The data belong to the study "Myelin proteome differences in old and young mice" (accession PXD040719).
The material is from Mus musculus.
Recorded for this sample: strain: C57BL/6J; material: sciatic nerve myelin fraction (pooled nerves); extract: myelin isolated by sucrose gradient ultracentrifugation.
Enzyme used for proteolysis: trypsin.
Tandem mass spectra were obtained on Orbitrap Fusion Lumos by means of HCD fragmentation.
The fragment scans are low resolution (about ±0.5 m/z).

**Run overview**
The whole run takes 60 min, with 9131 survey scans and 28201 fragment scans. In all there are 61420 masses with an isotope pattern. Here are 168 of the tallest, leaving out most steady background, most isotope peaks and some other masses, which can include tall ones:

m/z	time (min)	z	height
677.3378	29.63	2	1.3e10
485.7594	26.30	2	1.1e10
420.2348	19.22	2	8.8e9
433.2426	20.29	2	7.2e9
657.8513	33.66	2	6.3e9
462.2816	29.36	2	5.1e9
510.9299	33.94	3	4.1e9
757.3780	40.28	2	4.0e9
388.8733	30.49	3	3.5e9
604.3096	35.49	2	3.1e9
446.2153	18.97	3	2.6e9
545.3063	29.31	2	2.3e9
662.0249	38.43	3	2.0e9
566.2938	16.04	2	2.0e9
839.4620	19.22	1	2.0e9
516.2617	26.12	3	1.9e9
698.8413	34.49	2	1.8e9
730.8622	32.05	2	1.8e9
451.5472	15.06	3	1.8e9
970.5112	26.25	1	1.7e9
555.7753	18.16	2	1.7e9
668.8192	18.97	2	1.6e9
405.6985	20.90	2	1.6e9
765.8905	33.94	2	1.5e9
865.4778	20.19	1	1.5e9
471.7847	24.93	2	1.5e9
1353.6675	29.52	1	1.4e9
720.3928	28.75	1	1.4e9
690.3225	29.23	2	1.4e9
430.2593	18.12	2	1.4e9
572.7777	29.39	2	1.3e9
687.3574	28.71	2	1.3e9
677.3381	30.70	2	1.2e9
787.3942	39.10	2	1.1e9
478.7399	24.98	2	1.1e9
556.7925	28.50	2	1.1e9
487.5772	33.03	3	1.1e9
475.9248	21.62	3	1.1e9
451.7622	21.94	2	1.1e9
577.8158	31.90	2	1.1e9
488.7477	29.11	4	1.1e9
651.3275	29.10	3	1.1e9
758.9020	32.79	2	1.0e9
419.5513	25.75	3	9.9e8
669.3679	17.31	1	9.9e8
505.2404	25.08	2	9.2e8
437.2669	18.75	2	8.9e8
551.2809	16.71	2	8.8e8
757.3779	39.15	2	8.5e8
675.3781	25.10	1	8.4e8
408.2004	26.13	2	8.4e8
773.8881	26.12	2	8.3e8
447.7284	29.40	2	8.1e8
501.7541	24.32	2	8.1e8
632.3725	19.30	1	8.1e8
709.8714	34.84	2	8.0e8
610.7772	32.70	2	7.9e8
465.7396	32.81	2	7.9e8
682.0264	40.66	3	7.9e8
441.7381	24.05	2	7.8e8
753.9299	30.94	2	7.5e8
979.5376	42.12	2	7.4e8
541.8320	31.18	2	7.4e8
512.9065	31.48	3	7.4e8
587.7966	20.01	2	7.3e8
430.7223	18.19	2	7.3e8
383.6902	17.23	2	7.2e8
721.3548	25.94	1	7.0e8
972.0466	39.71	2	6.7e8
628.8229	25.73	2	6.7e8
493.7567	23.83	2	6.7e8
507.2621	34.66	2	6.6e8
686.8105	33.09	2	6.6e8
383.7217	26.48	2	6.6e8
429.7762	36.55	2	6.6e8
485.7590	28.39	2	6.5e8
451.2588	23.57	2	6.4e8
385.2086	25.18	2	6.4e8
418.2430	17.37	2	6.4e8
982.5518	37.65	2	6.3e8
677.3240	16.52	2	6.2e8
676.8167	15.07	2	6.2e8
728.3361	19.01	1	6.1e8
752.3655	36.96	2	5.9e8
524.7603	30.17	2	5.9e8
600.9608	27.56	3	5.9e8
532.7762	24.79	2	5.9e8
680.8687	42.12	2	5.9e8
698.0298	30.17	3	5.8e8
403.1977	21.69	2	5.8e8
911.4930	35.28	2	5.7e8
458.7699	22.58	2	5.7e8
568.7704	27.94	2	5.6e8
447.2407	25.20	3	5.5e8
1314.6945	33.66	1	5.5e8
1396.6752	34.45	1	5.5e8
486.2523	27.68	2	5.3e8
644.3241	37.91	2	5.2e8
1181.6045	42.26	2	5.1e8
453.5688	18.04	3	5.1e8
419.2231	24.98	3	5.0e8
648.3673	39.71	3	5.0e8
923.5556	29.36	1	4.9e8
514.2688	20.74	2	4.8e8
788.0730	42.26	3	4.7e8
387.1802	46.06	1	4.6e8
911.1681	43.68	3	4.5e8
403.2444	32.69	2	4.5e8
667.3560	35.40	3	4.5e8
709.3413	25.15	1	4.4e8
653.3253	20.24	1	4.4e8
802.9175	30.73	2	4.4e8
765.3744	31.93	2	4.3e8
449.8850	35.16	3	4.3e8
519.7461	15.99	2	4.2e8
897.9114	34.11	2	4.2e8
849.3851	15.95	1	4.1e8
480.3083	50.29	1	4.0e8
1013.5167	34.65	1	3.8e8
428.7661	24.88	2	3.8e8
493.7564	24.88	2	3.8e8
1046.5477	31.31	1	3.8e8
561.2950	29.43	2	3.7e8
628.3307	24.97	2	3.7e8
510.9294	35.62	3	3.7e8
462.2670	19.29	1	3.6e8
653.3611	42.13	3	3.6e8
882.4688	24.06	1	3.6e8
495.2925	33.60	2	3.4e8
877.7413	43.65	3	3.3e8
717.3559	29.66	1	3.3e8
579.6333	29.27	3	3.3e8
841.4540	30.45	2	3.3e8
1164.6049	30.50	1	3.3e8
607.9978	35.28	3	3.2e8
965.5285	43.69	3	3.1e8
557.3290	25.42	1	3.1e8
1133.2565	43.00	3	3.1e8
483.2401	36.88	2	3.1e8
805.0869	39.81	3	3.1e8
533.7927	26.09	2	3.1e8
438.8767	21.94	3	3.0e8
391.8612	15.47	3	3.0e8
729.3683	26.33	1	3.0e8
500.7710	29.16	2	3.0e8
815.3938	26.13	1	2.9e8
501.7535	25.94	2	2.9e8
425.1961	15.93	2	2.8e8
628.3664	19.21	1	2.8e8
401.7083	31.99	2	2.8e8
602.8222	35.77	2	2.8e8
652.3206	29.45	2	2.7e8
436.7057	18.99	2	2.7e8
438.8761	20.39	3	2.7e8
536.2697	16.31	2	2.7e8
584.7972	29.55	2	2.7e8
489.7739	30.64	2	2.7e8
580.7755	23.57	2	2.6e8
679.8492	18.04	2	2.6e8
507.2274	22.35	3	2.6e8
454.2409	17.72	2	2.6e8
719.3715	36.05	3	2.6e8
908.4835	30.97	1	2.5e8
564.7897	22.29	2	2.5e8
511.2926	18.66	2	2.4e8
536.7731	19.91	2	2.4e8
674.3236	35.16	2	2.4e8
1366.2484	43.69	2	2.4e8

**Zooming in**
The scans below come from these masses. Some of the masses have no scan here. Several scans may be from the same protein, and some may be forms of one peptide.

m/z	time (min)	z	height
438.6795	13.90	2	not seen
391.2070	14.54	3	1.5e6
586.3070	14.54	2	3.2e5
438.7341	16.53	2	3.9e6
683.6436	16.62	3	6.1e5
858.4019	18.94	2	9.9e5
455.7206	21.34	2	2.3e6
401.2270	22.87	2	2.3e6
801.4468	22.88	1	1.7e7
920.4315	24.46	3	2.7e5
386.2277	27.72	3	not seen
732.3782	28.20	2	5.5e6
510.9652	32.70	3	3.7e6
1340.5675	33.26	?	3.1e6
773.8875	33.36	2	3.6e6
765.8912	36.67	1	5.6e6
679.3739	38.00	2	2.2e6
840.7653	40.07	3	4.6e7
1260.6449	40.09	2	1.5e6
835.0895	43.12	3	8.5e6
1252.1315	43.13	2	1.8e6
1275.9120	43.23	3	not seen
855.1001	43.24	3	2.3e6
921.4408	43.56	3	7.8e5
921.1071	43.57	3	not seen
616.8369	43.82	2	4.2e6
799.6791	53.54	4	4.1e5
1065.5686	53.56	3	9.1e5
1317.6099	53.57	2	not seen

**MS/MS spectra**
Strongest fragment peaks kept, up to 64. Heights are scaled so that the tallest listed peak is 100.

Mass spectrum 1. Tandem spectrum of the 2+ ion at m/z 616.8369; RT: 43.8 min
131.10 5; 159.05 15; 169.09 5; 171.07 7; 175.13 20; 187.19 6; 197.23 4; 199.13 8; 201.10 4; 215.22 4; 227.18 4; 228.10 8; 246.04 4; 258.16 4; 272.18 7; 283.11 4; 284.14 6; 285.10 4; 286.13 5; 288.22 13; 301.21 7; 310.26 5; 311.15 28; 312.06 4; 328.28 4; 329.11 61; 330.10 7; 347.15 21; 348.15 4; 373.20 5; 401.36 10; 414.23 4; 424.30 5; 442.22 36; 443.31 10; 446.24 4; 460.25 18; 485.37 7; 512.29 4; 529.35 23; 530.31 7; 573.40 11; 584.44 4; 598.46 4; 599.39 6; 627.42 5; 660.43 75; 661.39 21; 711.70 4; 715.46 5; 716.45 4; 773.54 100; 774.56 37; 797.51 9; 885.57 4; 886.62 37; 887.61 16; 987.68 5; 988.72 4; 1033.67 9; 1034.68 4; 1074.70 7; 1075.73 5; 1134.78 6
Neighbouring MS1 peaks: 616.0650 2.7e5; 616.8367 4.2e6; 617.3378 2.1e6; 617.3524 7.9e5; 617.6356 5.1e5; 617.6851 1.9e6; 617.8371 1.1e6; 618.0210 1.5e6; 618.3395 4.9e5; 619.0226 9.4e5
Peptide call: ALCTEAALTALR
How sure: leaning
Other possibilities: none
Identified fragments: 175.13 y1, 460.25 y4, 573.40 y5, 715.46 y7, 660.43 b7, 773.54 b8, 442.22 y4-H2O, 627.42 y6-NH3, 288.22 y2 or b3, 661.39 b7 M+1, 774.56 b8 M+1

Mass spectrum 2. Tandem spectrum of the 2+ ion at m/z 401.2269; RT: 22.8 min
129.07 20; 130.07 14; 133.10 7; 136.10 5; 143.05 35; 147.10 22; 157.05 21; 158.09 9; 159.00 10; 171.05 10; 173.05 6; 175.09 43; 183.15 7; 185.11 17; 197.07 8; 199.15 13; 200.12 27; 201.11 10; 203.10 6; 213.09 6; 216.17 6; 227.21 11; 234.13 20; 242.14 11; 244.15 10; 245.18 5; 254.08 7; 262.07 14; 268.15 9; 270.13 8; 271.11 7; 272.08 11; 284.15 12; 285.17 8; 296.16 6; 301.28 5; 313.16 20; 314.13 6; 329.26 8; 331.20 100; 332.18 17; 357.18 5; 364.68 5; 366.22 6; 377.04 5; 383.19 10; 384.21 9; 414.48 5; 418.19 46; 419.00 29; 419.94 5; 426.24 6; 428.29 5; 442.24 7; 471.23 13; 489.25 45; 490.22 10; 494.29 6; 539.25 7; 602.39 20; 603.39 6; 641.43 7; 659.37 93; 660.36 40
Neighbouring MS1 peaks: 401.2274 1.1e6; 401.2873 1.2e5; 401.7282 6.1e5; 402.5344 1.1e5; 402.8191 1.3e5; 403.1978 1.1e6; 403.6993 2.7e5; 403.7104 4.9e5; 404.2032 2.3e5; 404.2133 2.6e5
Peptide call: QAALSSPK
How sure: confident
Other possibilities: none
Identified fragments: 147.10 y1, 244.15 y2, 331.20 y3, 418.19 y4, 602.39 y6, 200.12 b2, 471.23 b5, 129.07 y1-H2O, 313.16 y3-H2O, 183.15 b2-NH3, 254.08 b3-NH3, 366.22 b4-H2O, 603.39 y6 M+1

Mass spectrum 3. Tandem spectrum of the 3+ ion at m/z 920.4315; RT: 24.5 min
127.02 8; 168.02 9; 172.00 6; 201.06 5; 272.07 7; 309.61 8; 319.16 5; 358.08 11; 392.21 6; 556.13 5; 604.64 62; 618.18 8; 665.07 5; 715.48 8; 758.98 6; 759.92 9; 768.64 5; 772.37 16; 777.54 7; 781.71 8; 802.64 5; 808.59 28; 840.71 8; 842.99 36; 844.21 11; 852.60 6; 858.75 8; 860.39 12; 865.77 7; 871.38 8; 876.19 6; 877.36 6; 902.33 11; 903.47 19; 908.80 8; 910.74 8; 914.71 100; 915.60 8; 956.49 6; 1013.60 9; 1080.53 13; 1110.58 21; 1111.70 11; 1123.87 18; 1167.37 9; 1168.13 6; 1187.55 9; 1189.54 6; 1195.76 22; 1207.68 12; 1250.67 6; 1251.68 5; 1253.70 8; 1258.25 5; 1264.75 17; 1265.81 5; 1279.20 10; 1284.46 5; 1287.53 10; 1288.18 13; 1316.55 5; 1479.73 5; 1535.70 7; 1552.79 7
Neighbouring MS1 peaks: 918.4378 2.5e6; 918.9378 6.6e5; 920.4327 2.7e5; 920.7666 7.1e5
Peptide call: QGPSGSSGERGPP(+15.99)GPMGPPGLAGPP(+15.99)GESGR
How sure: tentative
Other possibilities: QGPSGSSGERGPPGPM(+15.99)GPPGLAGPP(+15.99)GESGR (doubtful); QGPSGSSGERGPPGP(+15.99)MGPPGLAGPP(+15.99)GESGR (doubtful)
The doubt is over which residue is modified.
Identified fragments for the first candidate: 319.16 y3, 618.18 y6, 309.61 y6^2, 715.48 y7, 772.37 y8, 956.49 y10, 1013.60 y11, 1110.58 y12, 1207.68 y13, 604.64 y13^2, 908.80 y20^2, 1123.87 y24^2, 1167.37 y25^2, 1195.76 y26^2, 1287.53 y28^2, 858.75 y28^3, 1552.79 b17, 902.33 b20^2, 168.02 b2-H2O, 1250.67 b14-NH3, 1535.70 b17-NH3, 1264.75 y14 or b28^2, 914.71 p-H2O^3, 1111.70 y12 M+1, 1251.68 b14-NH3 M+1

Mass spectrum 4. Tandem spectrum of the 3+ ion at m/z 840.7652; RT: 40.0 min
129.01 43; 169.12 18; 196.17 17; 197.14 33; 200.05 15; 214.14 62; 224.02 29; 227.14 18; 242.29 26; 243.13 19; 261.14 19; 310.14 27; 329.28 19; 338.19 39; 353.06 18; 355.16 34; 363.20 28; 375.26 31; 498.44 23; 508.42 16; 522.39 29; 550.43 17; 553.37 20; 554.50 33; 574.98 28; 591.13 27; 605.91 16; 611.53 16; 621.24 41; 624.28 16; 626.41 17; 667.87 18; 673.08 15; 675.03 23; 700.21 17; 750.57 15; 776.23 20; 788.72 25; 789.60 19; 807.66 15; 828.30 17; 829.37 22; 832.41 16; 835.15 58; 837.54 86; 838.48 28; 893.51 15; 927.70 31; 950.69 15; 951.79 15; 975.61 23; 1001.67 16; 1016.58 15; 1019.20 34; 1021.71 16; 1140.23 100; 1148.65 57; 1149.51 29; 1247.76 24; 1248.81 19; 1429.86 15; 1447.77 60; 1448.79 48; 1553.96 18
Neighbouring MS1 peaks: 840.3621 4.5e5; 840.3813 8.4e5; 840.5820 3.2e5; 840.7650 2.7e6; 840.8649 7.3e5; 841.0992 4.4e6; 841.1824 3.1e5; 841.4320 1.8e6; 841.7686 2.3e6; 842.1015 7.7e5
Peptide call: QLLESFQVKPCPEAISEVFNNK
How sure: confident
Other possibilities: none
Identified fragments: 261.14 y2, 375.26 y3, 522.39 y4, 621.24 y5, 837.54 y7, 1021.71 y9, 1247.76 y11, 624.28 y11^2, 1447.77 y13, 788.72 y14^2, 975.61 y17^2, 1019.20 y18^2, 1140.23 y20^2, 242.29 b2, 355.16 b3, 338.19 b3-NH3, 927.70 b8-H2O, 214.14 a2, 750.57 y6 or b13^2, 950.69 y8 or b17^2, 835.15 p-H2O^3, 838.48 y7 M+1, 1248.81 y11 M+1, 1448.79 y13 M+1

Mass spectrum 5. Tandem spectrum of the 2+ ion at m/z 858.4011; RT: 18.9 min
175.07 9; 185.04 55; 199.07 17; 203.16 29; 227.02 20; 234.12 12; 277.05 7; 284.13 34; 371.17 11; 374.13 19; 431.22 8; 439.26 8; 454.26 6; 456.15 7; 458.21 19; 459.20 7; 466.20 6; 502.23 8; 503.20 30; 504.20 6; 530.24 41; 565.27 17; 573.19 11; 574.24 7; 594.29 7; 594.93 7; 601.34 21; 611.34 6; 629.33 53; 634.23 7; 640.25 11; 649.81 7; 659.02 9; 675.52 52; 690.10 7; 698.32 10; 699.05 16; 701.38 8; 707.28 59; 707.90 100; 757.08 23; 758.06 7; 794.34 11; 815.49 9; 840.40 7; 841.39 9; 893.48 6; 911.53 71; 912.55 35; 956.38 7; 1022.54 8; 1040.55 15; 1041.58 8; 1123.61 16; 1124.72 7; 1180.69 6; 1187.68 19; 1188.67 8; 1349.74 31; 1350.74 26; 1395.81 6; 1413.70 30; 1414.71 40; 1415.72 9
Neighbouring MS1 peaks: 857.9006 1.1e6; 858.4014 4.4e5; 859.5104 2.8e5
Peptide call: TTVPEM(+15.99)EPLQDSHSK isolated at M+1
How sure: confident
Other possibilities: none
Identified fragments: 234.12 y2, 371.17 y3, 458.21 y4, 573.19 y5, 701.38 y6, 911.53 y8, 456.15 y8^2, 1040.55 y9, 1187.68 y10, 594.29 y10^2, 659.02 y11^2, 1413.70 y12, 707.28 y12^2, 757.08 y13^2, 203.16 b2, 675.52 b6, 893.48 y8-H2O, 1022.54 y9-H2O, 649.81 y11-H2O^2, 1395.81 y12-H2O, 284.13 b3-H2O, 175.07 a2, 459.20 y4 M+1, 912.55 y8 M+1, 1041.58 y9 M+1, 1188.67 y10 M+1

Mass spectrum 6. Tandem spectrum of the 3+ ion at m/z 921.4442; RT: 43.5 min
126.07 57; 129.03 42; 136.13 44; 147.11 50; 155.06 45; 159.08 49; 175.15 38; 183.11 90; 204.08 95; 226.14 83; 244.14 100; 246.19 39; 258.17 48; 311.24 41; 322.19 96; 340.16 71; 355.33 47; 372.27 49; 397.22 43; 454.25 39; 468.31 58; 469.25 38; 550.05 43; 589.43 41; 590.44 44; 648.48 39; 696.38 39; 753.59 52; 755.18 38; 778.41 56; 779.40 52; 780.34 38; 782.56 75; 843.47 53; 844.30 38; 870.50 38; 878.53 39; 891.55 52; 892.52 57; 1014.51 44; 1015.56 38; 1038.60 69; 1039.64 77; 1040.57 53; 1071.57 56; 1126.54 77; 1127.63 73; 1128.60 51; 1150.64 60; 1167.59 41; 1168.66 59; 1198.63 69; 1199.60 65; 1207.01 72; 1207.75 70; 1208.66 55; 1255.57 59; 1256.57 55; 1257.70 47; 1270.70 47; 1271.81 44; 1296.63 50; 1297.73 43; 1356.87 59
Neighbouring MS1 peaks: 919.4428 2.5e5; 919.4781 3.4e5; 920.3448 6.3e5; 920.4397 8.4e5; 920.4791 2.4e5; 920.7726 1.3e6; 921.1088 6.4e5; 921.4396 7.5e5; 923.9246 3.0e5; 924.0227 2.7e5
Peptide call: AIHMALDCCGIAGPLEQFISDTCPKK isolated at M+1
How sure: fairly confident
Other possibilities: AIHMALDCCGIAGPLEQ(+0.98)FISDTCPKK (doubtful)
A deamidated peptide is hard to tell from a heavier isotope of the unmodified one.
Identified fragments for the first candidate: 147.11 y1, 372.27 y3, 778.41 y7, 891.55 y8, 1038.60 y9, 753.59 y13^2, 322.19 b3

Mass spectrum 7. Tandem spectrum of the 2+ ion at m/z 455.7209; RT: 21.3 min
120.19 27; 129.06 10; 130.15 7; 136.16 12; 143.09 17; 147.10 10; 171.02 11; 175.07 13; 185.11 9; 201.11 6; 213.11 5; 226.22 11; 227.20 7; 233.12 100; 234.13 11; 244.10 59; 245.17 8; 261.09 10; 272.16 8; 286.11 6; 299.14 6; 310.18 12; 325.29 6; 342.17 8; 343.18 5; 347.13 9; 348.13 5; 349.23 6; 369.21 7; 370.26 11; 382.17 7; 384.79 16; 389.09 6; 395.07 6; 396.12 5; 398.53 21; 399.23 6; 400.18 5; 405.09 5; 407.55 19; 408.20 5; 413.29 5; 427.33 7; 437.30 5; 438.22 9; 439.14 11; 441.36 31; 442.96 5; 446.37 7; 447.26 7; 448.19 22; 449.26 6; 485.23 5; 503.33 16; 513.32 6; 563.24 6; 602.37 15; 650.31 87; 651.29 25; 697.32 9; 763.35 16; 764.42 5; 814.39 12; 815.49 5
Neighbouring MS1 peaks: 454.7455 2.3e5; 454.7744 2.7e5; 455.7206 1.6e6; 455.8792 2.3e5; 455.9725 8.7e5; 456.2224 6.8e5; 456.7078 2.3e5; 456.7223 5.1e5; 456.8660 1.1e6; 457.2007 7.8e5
Peptide call: FISDTCPK
How sure: confident
Other possibilities: none
Identified fragments: 147.10 y1, 244.10 y2, 347.13 y3, 448.19 y4, 563.24 y5, 650.31 y6, 763.35 y7, 382.17 y7^2, 261.09 b2, 348.13 b3, 129.06 y1-H2O, 226.22 y2-H2O, 233.12 a2, 449.26 y4 M+1, 651.29 y6 M+1

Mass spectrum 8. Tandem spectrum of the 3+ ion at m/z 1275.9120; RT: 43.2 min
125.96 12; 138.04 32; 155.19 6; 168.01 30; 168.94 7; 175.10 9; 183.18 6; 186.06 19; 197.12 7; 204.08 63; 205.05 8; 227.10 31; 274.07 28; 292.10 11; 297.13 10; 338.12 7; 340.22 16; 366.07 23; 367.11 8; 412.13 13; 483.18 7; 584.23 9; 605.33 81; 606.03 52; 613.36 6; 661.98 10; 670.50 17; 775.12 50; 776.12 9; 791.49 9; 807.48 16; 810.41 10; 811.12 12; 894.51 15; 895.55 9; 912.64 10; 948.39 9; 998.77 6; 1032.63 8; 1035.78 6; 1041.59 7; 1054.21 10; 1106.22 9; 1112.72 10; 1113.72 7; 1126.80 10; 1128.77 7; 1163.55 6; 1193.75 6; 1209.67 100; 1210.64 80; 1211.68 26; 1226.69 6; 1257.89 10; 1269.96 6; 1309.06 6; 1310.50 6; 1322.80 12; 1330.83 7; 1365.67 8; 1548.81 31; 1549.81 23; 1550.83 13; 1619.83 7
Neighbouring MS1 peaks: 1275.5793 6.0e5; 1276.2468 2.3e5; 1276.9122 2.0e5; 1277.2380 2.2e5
Peptide call: EGQDATACEVNPLACLSQTATCAPEIPAFSHGGFAYR
How sure: confident
Other possibilities: none
Identified fragments: 175.10 y1, 338.12 y2, 613.36 y5, 670.50 y6, 807.48 y7, 894.51 y8, 1041.59 y9, 1112.72 y10, 1209.67 y11, 605.33 y11^2, 1322.80 y12, 661.98 y12^2, 1548.81 y14, 775.12 y14^2, 1619.83 y15, 912.64 y17^2, 948.39 y18^2, 998.77 y19^2, 1106.22 y21^2, 1309.06 b26^2, 297.13 b3-H2O, 412.13 b4-H2O, 483.18 b5-H2O, 584.23 b6-H2O, 1269.96 p-H2O^3, 895.55 y8 M+1, 1113.72 y10 M+1, 1210.64 y11 M+1, 1549.81 y14 M+1

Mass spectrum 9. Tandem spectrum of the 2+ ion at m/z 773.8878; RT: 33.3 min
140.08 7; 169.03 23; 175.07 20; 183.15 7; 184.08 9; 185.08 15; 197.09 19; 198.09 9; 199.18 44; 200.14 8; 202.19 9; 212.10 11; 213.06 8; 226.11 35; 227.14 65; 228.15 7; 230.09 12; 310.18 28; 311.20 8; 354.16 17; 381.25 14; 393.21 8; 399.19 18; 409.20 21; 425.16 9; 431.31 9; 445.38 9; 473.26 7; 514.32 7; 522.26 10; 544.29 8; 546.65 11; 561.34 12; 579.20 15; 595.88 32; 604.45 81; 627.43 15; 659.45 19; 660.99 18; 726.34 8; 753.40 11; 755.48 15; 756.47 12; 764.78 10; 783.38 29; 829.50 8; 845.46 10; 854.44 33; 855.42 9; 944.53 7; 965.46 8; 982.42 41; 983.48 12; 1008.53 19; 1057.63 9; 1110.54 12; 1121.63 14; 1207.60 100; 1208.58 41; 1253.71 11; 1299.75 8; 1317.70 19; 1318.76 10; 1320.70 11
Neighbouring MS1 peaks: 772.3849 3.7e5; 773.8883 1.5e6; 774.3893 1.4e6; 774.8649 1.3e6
Peptide call: LLLPQQAGFGECDR
How sure: confident
Other possibilities: none
Identified fragments: 175.07 y1, 393.21 y3, 522.26 y4, 579.20 y5, 726.34 y6, 783.38 y7, 854.44 y8, 982.42 y9, 1110.54 y10, 1207.60 y11, 604.45 y11^2, 1320.70 y12, 660.99 y12^2, 227.14 b2, 965.46 y9-NH3, 1008.53 b10-NH3, 199.18 a2, 409.20 a4, 855.42 y8 M+1, 983.48 y9 M+1, 1208.58 y11 M+1

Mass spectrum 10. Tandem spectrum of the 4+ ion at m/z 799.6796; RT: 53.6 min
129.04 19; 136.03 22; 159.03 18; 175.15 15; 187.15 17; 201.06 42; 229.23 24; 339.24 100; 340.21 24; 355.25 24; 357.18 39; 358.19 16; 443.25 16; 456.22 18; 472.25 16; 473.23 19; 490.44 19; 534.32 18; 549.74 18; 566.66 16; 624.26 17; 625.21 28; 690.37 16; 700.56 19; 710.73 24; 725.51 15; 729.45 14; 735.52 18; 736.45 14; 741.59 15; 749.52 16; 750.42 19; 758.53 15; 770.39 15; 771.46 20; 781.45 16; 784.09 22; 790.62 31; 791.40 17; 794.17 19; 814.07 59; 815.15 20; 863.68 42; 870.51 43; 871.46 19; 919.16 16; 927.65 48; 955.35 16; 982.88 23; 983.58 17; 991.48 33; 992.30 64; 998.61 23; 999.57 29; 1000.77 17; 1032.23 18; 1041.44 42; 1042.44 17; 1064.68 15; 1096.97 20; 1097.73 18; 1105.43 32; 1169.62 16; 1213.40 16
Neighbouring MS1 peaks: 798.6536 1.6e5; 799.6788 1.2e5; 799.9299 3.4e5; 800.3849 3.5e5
Peptide call: DLQVSVESQQVQQVEVEATVKPELTAALR isolated at M+1
How sure: confident
Other possibilities: none
Identified fragments: 175.15 y1, 870.51 y8, 998.61 y9, 749.52 y14^2, 814.07 y15^2, 863.68 y16^2, 927.65 y17^2, 991.48 y18^2, 1041.44 y19^2, 1105.43 y20^2, 1169.62 y21^2, 357.18 b3, 456.22 b4, 771.46 b7, 1032.23 y19-H2O^2, 339.24 b3-H2O, 624.26 b6-H2O, 201.06 a2, 871.46 y8 M+1

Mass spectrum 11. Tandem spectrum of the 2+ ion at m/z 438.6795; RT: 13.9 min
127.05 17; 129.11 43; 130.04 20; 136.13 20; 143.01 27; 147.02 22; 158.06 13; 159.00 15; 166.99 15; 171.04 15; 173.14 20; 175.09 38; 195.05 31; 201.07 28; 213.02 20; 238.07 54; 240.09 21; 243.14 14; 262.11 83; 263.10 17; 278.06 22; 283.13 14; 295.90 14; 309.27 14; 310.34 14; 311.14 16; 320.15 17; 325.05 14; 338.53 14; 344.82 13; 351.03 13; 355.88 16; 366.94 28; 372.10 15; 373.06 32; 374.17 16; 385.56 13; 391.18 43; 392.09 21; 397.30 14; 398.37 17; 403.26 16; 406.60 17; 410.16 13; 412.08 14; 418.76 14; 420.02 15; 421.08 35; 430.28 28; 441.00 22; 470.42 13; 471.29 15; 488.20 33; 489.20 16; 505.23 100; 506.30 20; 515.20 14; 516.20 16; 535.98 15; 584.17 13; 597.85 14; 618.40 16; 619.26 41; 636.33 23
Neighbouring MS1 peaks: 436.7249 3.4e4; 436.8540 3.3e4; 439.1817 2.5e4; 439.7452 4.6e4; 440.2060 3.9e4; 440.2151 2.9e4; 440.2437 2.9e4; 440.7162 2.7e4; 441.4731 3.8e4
Peptide call: (-17.03)-QEMNESR
How sure: confident
Other possibilities: none
Identified fragments: 175.09 y1, 262.11 y2, 391.18 y3, 505.23 y4, 636.33 y5, 372.10 b3, 158.06 y1-NH3, 213.02 a2, 506.30 y4 M+1

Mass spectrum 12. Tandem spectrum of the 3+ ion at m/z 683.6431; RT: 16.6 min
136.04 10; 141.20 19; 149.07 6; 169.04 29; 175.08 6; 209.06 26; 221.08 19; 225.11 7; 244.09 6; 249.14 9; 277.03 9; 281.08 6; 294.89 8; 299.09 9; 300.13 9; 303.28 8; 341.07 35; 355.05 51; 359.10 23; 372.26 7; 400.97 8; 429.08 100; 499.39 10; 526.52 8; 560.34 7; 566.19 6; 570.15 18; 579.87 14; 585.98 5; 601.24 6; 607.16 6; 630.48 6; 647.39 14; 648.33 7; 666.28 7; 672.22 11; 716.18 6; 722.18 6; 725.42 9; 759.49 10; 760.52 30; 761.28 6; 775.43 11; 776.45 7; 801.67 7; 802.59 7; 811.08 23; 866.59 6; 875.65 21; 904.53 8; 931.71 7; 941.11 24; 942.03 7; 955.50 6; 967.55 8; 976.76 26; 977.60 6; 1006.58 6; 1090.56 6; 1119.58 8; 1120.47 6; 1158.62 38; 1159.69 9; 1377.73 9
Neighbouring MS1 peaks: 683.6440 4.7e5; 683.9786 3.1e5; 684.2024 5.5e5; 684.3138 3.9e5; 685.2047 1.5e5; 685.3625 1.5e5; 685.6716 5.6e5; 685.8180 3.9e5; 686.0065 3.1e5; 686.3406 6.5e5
Peptide call: PAMETAAEENTEQSQERK
How sure: confident
Other possibilities: none
Identified fragments: 303.28 y2, 647.39 y5, 775.43 y6, 904.53 y7, 1119.58 y9, 760.52 y13^2, 811.08 y14^2, 875.65 y15^2, 941.11 y16^2, 976.76 y17^2, 169.04 b2, 429.08 b4, 601.24 b6, 672.22 b7, 967.55 y17-H2O^2, 648.33 y5 M+1, 1120.47 y9 M+1

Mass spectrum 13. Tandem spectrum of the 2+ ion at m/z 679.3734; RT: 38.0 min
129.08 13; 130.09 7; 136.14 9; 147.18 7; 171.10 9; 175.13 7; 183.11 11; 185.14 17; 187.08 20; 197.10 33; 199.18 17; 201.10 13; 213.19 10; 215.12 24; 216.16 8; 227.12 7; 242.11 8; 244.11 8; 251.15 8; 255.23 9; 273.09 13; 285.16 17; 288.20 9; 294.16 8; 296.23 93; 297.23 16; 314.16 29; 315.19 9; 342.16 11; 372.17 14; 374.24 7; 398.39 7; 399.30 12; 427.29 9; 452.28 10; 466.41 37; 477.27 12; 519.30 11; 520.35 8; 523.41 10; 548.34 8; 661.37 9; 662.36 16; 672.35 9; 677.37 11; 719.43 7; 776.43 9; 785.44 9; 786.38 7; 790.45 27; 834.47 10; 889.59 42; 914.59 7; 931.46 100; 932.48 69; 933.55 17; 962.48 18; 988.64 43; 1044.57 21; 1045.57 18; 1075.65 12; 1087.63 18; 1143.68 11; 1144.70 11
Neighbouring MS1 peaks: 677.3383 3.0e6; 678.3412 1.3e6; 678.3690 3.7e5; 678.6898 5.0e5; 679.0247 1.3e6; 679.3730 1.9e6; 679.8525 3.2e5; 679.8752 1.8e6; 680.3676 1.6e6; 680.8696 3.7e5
Peptide call: LTVLPDELCNLK
How sure: confident
Other possibilities: none
Identified fragments: 147.18 y1, 374.24 y3, 477.27 y4, 719.43 y6, 834.47 y7, 931.46 y8, 466.41 y8^2, 1044.57 y9, 1143.68 y10, 215.12 b2, 314.16 b3, 427.29 b4, 129.08 y1-H2O, 242.11 y2-H2O, 914.59 y8-NH3, 197.10 b2-H2O, 296.23 b3-H2O, 187.08 a2, 399.30 a4, 932.48 y8 M+1, 1045.57 y9 M+1

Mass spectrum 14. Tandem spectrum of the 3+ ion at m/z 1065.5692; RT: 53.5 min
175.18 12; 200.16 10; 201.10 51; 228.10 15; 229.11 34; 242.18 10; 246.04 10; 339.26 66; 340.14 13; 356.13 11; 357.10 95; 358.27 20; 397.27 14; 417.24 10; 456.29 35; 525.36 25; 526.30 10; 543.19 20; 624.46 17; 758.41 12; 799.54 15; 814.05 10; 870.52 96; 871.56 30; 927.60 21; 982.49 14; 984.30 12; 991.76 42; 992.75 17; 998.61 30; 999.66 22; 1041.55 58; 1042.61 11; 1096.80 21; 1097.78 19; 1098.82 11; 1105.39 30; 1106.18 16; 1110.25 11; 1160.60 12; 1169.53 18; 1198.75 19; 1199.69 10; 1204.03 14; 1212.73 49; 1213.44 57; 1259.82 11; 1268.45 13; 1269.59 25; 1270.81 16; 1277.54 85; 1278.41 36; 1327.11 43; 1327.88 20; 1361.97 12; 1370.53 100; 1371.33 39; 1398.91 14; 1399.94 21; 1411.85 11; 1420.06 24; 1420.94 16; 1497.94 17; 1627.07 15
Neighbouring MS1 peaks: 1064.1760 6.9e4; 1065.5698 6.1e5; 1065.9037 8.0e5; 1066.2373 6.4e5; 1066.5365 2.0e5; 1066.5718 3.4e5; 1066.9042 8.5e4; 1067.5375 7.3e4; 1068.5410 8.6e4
Peptide call: DLQVSVESQQVQQVEVEATVKPELTAALR
How sure: confident
Other possibilities: none
Identified fragments: 175.18 y1, 870.52 y8, 998.61 y9, 1198.75 y11, 1269.59 y12, 1398.91 y13, 1497.94 y14, 1627.07 y15, 814.05 y15^2, 927.60 y17^2, 991.76 y18^2, 1041.55 y19^2, 1105.39 y20^2, 1169.53 y21^2, 1212.73 y22^2, 1277.54 y23^2, 1327.11 y24^2, 1370.53 y25^2, 1420.06 y26^2, 229.11 b2, 357.10 b3, 456.29 b4, 543.19 b5, 982.49 y18-H2O^2, 339.26 b3-H2O, 525.36 b5-H2O, 624.46 b6-H2O, 201.10 a2, 358.27 b3 M+1, 526.30 b5-H2O M+1, 871.56 y8 M+1, 999.66 y9 M+1, 1199.69 y11 M+1

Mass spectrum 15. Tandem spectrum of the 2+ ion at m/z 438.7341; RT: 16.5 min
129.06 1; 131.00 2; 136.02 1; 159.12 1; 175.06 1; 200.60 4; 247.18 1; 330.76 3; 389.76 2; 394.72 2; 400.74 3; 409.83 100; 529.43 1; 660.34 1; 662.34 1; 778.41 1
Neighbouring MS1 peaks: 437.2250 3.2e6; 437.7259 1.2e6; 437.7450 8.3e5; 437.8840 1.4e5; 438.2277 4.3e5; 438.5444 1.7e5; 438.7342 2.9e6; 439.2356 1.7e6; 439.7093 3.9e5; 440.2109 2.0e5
Peptide call: TGATRSQR
How sure: doubtful
Other possibilities: none
Identified fragments: 330.76 b4, 131.00 a2

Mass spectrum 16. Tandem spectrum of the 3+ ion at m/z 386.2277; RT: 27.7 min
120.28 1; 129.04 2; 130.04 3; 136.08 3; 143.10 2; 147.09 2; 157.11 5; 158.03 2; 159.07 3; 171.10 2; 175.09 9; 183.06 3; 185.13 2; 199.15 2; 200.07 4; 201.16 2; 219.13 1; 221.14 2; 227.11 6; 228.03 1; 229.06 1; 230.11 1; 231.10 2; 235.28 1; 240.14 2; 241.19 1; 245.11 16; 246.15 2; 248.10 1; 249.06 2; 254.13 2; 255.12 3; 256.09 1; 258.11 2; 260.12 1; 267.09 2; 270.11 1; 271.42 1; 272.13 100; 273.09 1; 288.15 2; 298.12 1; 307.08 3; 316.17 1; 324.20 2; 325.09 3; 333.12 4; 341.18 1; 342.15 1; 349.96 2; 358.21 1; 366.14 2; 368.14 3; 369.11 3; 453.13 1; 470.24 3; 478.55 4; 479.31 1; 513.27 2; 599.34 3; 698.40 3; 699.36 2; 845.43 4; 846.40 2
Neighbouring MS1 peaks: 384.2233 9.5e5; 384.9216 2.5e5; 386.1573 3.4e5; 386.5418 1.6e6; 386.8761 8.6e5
Peptide call: LSLAQTGLTPR
How sure: tentative
Other possibilities: IALADNSLIAR (doubtful)
More than one sequence is compatible with the scan.
Identified fragments for the first candidate: 175.09 y1, 272.13 y2, 157.11 y1-H2O, 255.12 y2-NH3, 183.06 b2-H2O

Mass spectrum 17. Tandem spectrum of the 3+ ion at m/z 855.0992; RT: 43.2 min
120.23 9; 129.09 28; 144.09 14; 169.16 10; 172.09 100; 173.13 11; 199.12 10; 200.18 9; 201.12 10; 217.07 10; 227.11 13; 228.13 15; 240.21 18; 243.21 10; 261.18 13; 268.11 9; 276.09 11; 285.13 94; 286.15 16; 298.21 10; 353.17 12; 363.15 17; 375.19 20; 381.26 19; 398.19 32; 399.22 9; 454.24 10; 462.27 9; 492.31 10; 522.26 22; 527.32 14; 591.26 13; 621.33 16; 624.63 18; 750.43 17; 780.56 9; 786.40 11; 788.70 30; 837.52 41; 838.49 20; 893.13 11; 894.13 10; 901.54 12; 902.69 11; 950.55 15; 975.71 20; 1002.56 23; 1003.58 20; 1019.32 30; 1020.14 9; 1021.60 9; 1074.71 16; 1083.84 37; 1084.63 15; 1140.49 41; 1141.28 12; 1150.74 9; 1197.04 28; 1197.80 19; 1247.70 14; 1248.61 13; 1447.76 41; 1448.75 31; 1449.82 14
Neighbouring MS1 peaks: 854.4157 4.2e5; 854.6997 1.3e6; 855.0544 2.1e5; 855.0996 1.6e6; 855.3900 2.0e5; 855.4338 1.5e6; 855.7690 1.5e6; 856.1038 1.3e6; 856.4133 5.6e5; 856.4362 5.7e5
Relative to scan 4, this peptide measures about 43.00 Da heavier. Recurring here: scan 4's y7, y11, y11^2, y13, y14^2, y17^2, y18^2 and y20^2. Shifted by that mass: that scan's b2 to 285.13, b3 to 398.19.
Peptide call: (+43.01)-QLLESFQVKPCPEAISEVFNNK
How sure: fairly confident
Other possibilities: none
Identified fragments: 261.18 y2, 375.19 y3, 522.26 y4, 621.33 y5, 750.43 y6, 837.52 y7, 950.55 y8, 1247.70 y11, 624.63 y11^2, 1447.76 y13, 788.70 y14^2, 975.71 y17^2, 1019.32 y18^2, 1083.84 y19^2, 1140.49 y20^2, 1197.04 y21^2, 172.09 b1, 285.13 b2, 398.19 b3, 527.32 b4, 129.09 y1-H2O, 243.21 y2-H2O, 893.13 y16-H2O^2, 1074.71 y19-H2O^2, 268.11 b2-NH3, 144.09 a1, 381.26 b3-NH3 or b6^2, 1021.60 y9 or b18^2, 120.23 immonium F, 399.22 b3 M+1, 838.49 y7 M+1, 1248.61 y11 M+1, 1448.75 y13 M+1

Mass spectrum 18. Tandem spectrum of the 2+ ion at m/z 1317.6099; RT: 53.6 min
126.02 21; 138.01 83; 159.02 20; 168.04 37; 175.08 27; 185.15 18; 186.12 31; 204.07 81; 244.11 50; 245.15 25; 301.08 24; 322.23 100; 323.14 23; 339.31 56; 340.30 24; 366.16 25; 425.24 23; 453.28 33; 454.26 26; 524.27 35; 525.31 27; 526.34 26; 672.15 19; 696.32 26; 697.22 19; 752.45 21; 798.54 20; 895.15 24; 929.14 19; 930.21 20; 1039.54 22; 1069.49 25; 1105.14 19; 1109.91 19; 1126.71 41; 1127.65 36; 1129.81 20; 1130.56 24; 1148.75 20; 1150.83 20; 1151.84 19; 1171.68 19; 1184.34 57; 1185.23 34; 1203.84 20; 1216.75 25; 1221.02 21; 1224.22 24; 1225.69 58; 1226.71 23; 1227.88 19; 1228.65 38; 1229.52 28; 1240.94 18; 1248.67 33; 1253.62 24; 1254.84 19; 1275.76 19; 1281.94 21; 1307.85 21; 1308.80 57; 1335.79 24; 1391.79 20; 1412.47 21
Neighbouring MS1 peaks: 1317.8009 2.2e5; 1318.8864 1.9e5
Peptide call: no confident match

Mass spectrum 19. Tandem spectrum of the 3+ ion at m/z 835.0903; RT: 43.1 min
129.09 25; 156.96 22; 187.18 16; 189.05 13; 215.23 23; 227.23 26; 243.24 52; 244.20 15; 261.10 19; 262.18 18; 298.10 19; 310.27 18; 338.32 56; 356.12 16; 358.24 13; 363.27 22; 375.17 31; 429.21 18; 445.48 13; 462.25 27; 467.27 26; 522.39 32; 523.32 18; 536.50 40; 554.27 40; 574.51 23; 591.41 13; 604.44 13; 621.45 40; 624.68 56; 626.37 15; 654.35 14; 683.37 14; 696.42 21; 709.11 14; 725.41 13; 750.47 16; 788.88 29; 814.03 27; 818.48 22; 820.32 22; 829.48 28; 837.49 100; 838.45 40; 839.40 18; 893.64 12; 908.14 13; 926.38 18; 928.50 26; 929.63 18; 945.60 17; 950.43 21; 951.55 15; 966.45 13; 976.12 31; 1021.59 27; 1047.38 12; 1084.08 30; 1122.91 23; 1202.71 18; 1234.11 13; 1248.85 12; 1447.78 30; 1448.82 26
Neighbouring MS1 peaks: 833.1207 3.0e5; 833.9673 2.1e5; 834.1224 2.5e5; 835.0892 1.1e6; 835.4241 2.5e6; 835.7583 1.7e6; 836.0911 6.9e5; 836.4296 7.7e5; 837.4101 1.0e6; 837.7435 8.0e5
Compared with scan 4, this peptide measures about 17.02 Da lighter. Shared peaks include that scan's y3, y4, y5, y7, y9, y11^2, y13 and y14^2. Shifted by that mass: scan 4's b3 to 338.32.
Peptide call: (-17.03)-QLLESFQVKPCPEAISEVFNNK
How sure: confident
Other possibilities: none
Identified fragments: 261.10 y2, 375.17 y3, 522.39 y4, 621.45 y5, 750.47 y6, 837.49 y7, 950.43 y8, 1021.59 y9, 624.68 y11^2, 1447.78 y13, 788.88 y14^2, 338.32 b3, 467.27 b4, 554.27 b5, 829.48 b7, 928.50 b8, 129.09 y1-H2O, 243.24 y2-H2O, 358.24 y3-NH3, 604.44 y5-NH3, 683.37 b6-H2O, 310.27 a3, 838.45 y7 M+1, 929.63 b8 M+1, 951.55 y8 M+1, 1448.82 y13 M+1

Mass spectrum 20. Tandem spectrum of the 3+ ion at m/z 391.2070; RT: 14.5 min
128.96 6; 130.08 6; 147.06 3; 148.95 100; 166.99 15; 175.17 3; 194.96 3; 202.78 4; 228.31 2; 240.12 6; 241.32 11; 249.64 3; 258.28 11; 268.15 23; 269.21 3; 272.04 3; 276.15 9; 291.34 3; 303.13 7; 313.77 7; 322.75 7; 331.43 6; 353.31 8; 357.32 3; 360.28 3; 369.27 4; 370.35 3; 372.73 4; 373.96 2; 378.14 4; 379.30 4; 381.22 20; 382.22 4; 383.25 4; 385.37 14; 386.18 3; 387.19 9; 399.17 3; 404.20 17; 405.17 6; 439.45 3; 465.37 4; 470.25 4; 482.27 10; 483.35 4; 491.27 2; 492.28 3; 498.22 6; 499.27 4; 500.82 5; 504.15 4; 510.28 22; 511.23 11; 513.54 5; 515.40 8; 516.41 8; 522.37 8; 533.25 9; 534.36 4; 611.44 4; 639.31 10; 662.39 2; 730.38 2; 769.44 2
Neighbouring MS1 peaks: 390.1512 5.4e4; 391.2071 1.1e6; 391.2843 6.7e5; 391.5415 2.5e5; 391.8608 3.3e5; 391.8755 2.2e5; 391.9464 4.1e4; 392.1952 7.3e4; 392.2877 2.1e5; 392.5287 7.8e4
Peptide call: (-17.03)-QRLEEETRK
How sure: confident
Other possibilities: none
Identified fragments: 147.06 y1, 303.13 y2, 404.20 y3, 533.25 y4, 662.39 y5, 268.15 b2, 381.22 b3, 510.28 b4, 639.31 b5, 258.28 y4-H2O^2, 492.28 b4-H2O, 240.12 a2, 387.19 y3-NH3 or y6-H2O^2, 382.22 b3 M+1, 405.17 y3 M+1, 534.36 y4 M+1

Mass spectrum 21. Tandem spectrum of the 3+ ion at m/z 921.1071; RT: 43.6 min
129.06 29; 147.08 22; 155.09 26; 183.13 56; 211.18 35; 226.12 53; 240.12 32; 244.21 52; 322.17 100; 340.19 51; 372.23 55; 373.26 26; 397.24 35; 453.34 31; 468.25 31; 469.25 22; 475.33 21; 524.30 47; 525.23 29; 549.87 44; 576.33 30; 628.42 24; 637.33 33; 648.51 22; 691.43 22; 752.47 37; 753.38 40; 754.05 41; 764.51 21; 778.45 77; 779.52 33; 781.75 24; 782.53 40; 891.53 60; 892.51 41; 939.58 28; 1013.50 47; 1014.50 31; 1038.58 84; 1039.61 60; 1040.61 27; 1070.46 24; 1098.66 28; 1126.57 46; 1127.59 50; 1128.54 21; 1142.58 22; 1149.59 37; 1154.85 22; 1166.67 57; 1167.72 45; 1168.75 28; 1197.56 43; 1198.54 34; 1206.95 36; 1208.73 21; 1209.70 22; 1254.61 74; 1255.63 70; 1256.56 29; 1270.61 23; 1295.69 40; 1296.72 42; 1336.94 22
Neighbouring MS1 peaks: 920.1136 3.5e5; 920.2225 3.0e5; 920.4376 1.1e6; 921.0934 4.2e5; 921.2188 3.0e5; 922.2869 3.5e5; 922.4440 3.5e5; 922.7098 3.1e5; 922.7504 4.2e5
Peptide call: AIHMALDCCGIAGPLEQFISDTCPKK
How sure: confident
Other possibilities: none
Identified fragments: 147.08 y1, 372.23 y3, 475.33 y4, 576.33 y5, 691.43 y6, 778.45 y7, 891.53 y8, 1038.58 y9, 1166.67 y10, 1295.69 y11, 648.51 y11^2, 753.38 y13^2, 781.75 y14^2, 1154.85 y22^2, 322.17 b3, 453.34 b4, 524.30 b5, 637.33 b6, 752.47 b7, 129.06 y1-H2O, 779.52 y7 M+1, 892.51 y8 M+1, 1039.61 y9 M+1, 1167.72 y10 M+1

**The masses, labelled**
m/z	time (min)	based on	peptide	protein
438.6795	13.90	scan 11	(-17.03)-QEMNESR	Prph
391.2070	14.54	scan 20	(-17.03)-QRLEEETRK	Prph
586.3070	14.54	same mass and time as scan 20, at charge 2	(-17.03)-QRLEEETRK	Prph
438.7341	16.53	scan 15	TGATRSQR (only a guess)	-
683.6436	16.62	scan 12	PAMETAAEENTEQSQERK	Gpm6b
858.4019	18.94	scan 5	TTVPEM(+15.99)EPLQDSHSK isolated at M+1	Prph
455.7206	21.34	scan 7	FISDTCPK	Cd9
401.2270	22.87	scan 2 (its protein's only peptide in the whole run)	QAALSSPK	Spty2d1 (rests on one peptide)
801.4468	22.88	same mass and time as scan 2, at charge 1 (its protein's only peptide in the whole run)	QAALSSPK	Spty2d1 (rests on one peptide)
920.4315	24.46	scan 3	QGPSGSSGERGPP(+15.99)GPMGPPGLAGPP(+15.99)GESGR (uncertain)	Col1a1, if the peptide is right
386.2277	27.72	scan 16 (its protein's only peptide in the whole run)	LSLAQTGLTPR (uncertain)	Carmil2, if the peptide is right (rests on one peptide)
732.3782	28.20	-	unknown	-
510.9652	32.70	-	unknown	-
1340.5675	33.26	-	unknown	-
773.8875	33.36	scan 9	LLLPQQAGFGECDR	Endod1
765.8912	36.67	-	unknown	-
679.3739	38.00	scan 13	LTVLPDELCNLK	Lrrc57
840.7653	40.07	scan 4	QLLESFQVKPCPEAISEVFNNK	Cd9
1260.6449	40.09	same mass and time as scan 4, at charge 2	QLLESFQVKPCPEAISEVFNNK	Cd9
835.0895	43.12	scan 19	(-17.03)-QLLESFQVKPCPEAISEVFNNK	Cd9
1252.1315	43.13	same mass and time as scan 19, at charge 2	(-17.03)-QLLESFQVKPCPEAISEVFNNK	Cd9
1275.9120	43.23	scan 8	EGQDATACEVNPLACLSQTATCAPEIPAFSHGGFAYR	Aoc3
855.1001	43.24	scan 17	(+43.01)-QLLESFQVKPCPEAISEVFNNK	Cd9
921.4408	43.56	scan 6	AIHMALDCCGIAGPLEQFISDTCPKK isolated at M+1	Cd9
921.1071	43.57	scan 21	AIHMALDCCGIAGPLEQFISDTCPKK	Cd9
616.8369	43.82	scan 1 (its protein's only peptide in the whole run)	ALCTEAALTALR (uncertain)	Atad2b, if the peptide is right (rests on one peptide)
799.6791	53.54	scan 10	DLQVSVESQQVQQVEVEATVKPELTAALR isolated at M+1	Prph
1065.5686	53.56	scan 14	DLQVSVESQQVQQVEVEATVKPELTAALR	Prph
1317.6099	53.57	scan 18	unknown	-

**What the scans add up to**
- Scans 4, 6, 7, 17, 19 and 21: 3 peptides of CD9 antigen (Cd9, P40240). These scans cover residues 143-190 of its 226 residues.
- Scans 5, 10, 11, 14 and 20: 4 peptides of Peripherin (Prph, P15331). These scans cover residues 185-193, 242-270, 314-320 and 425-439 of its 475 residues.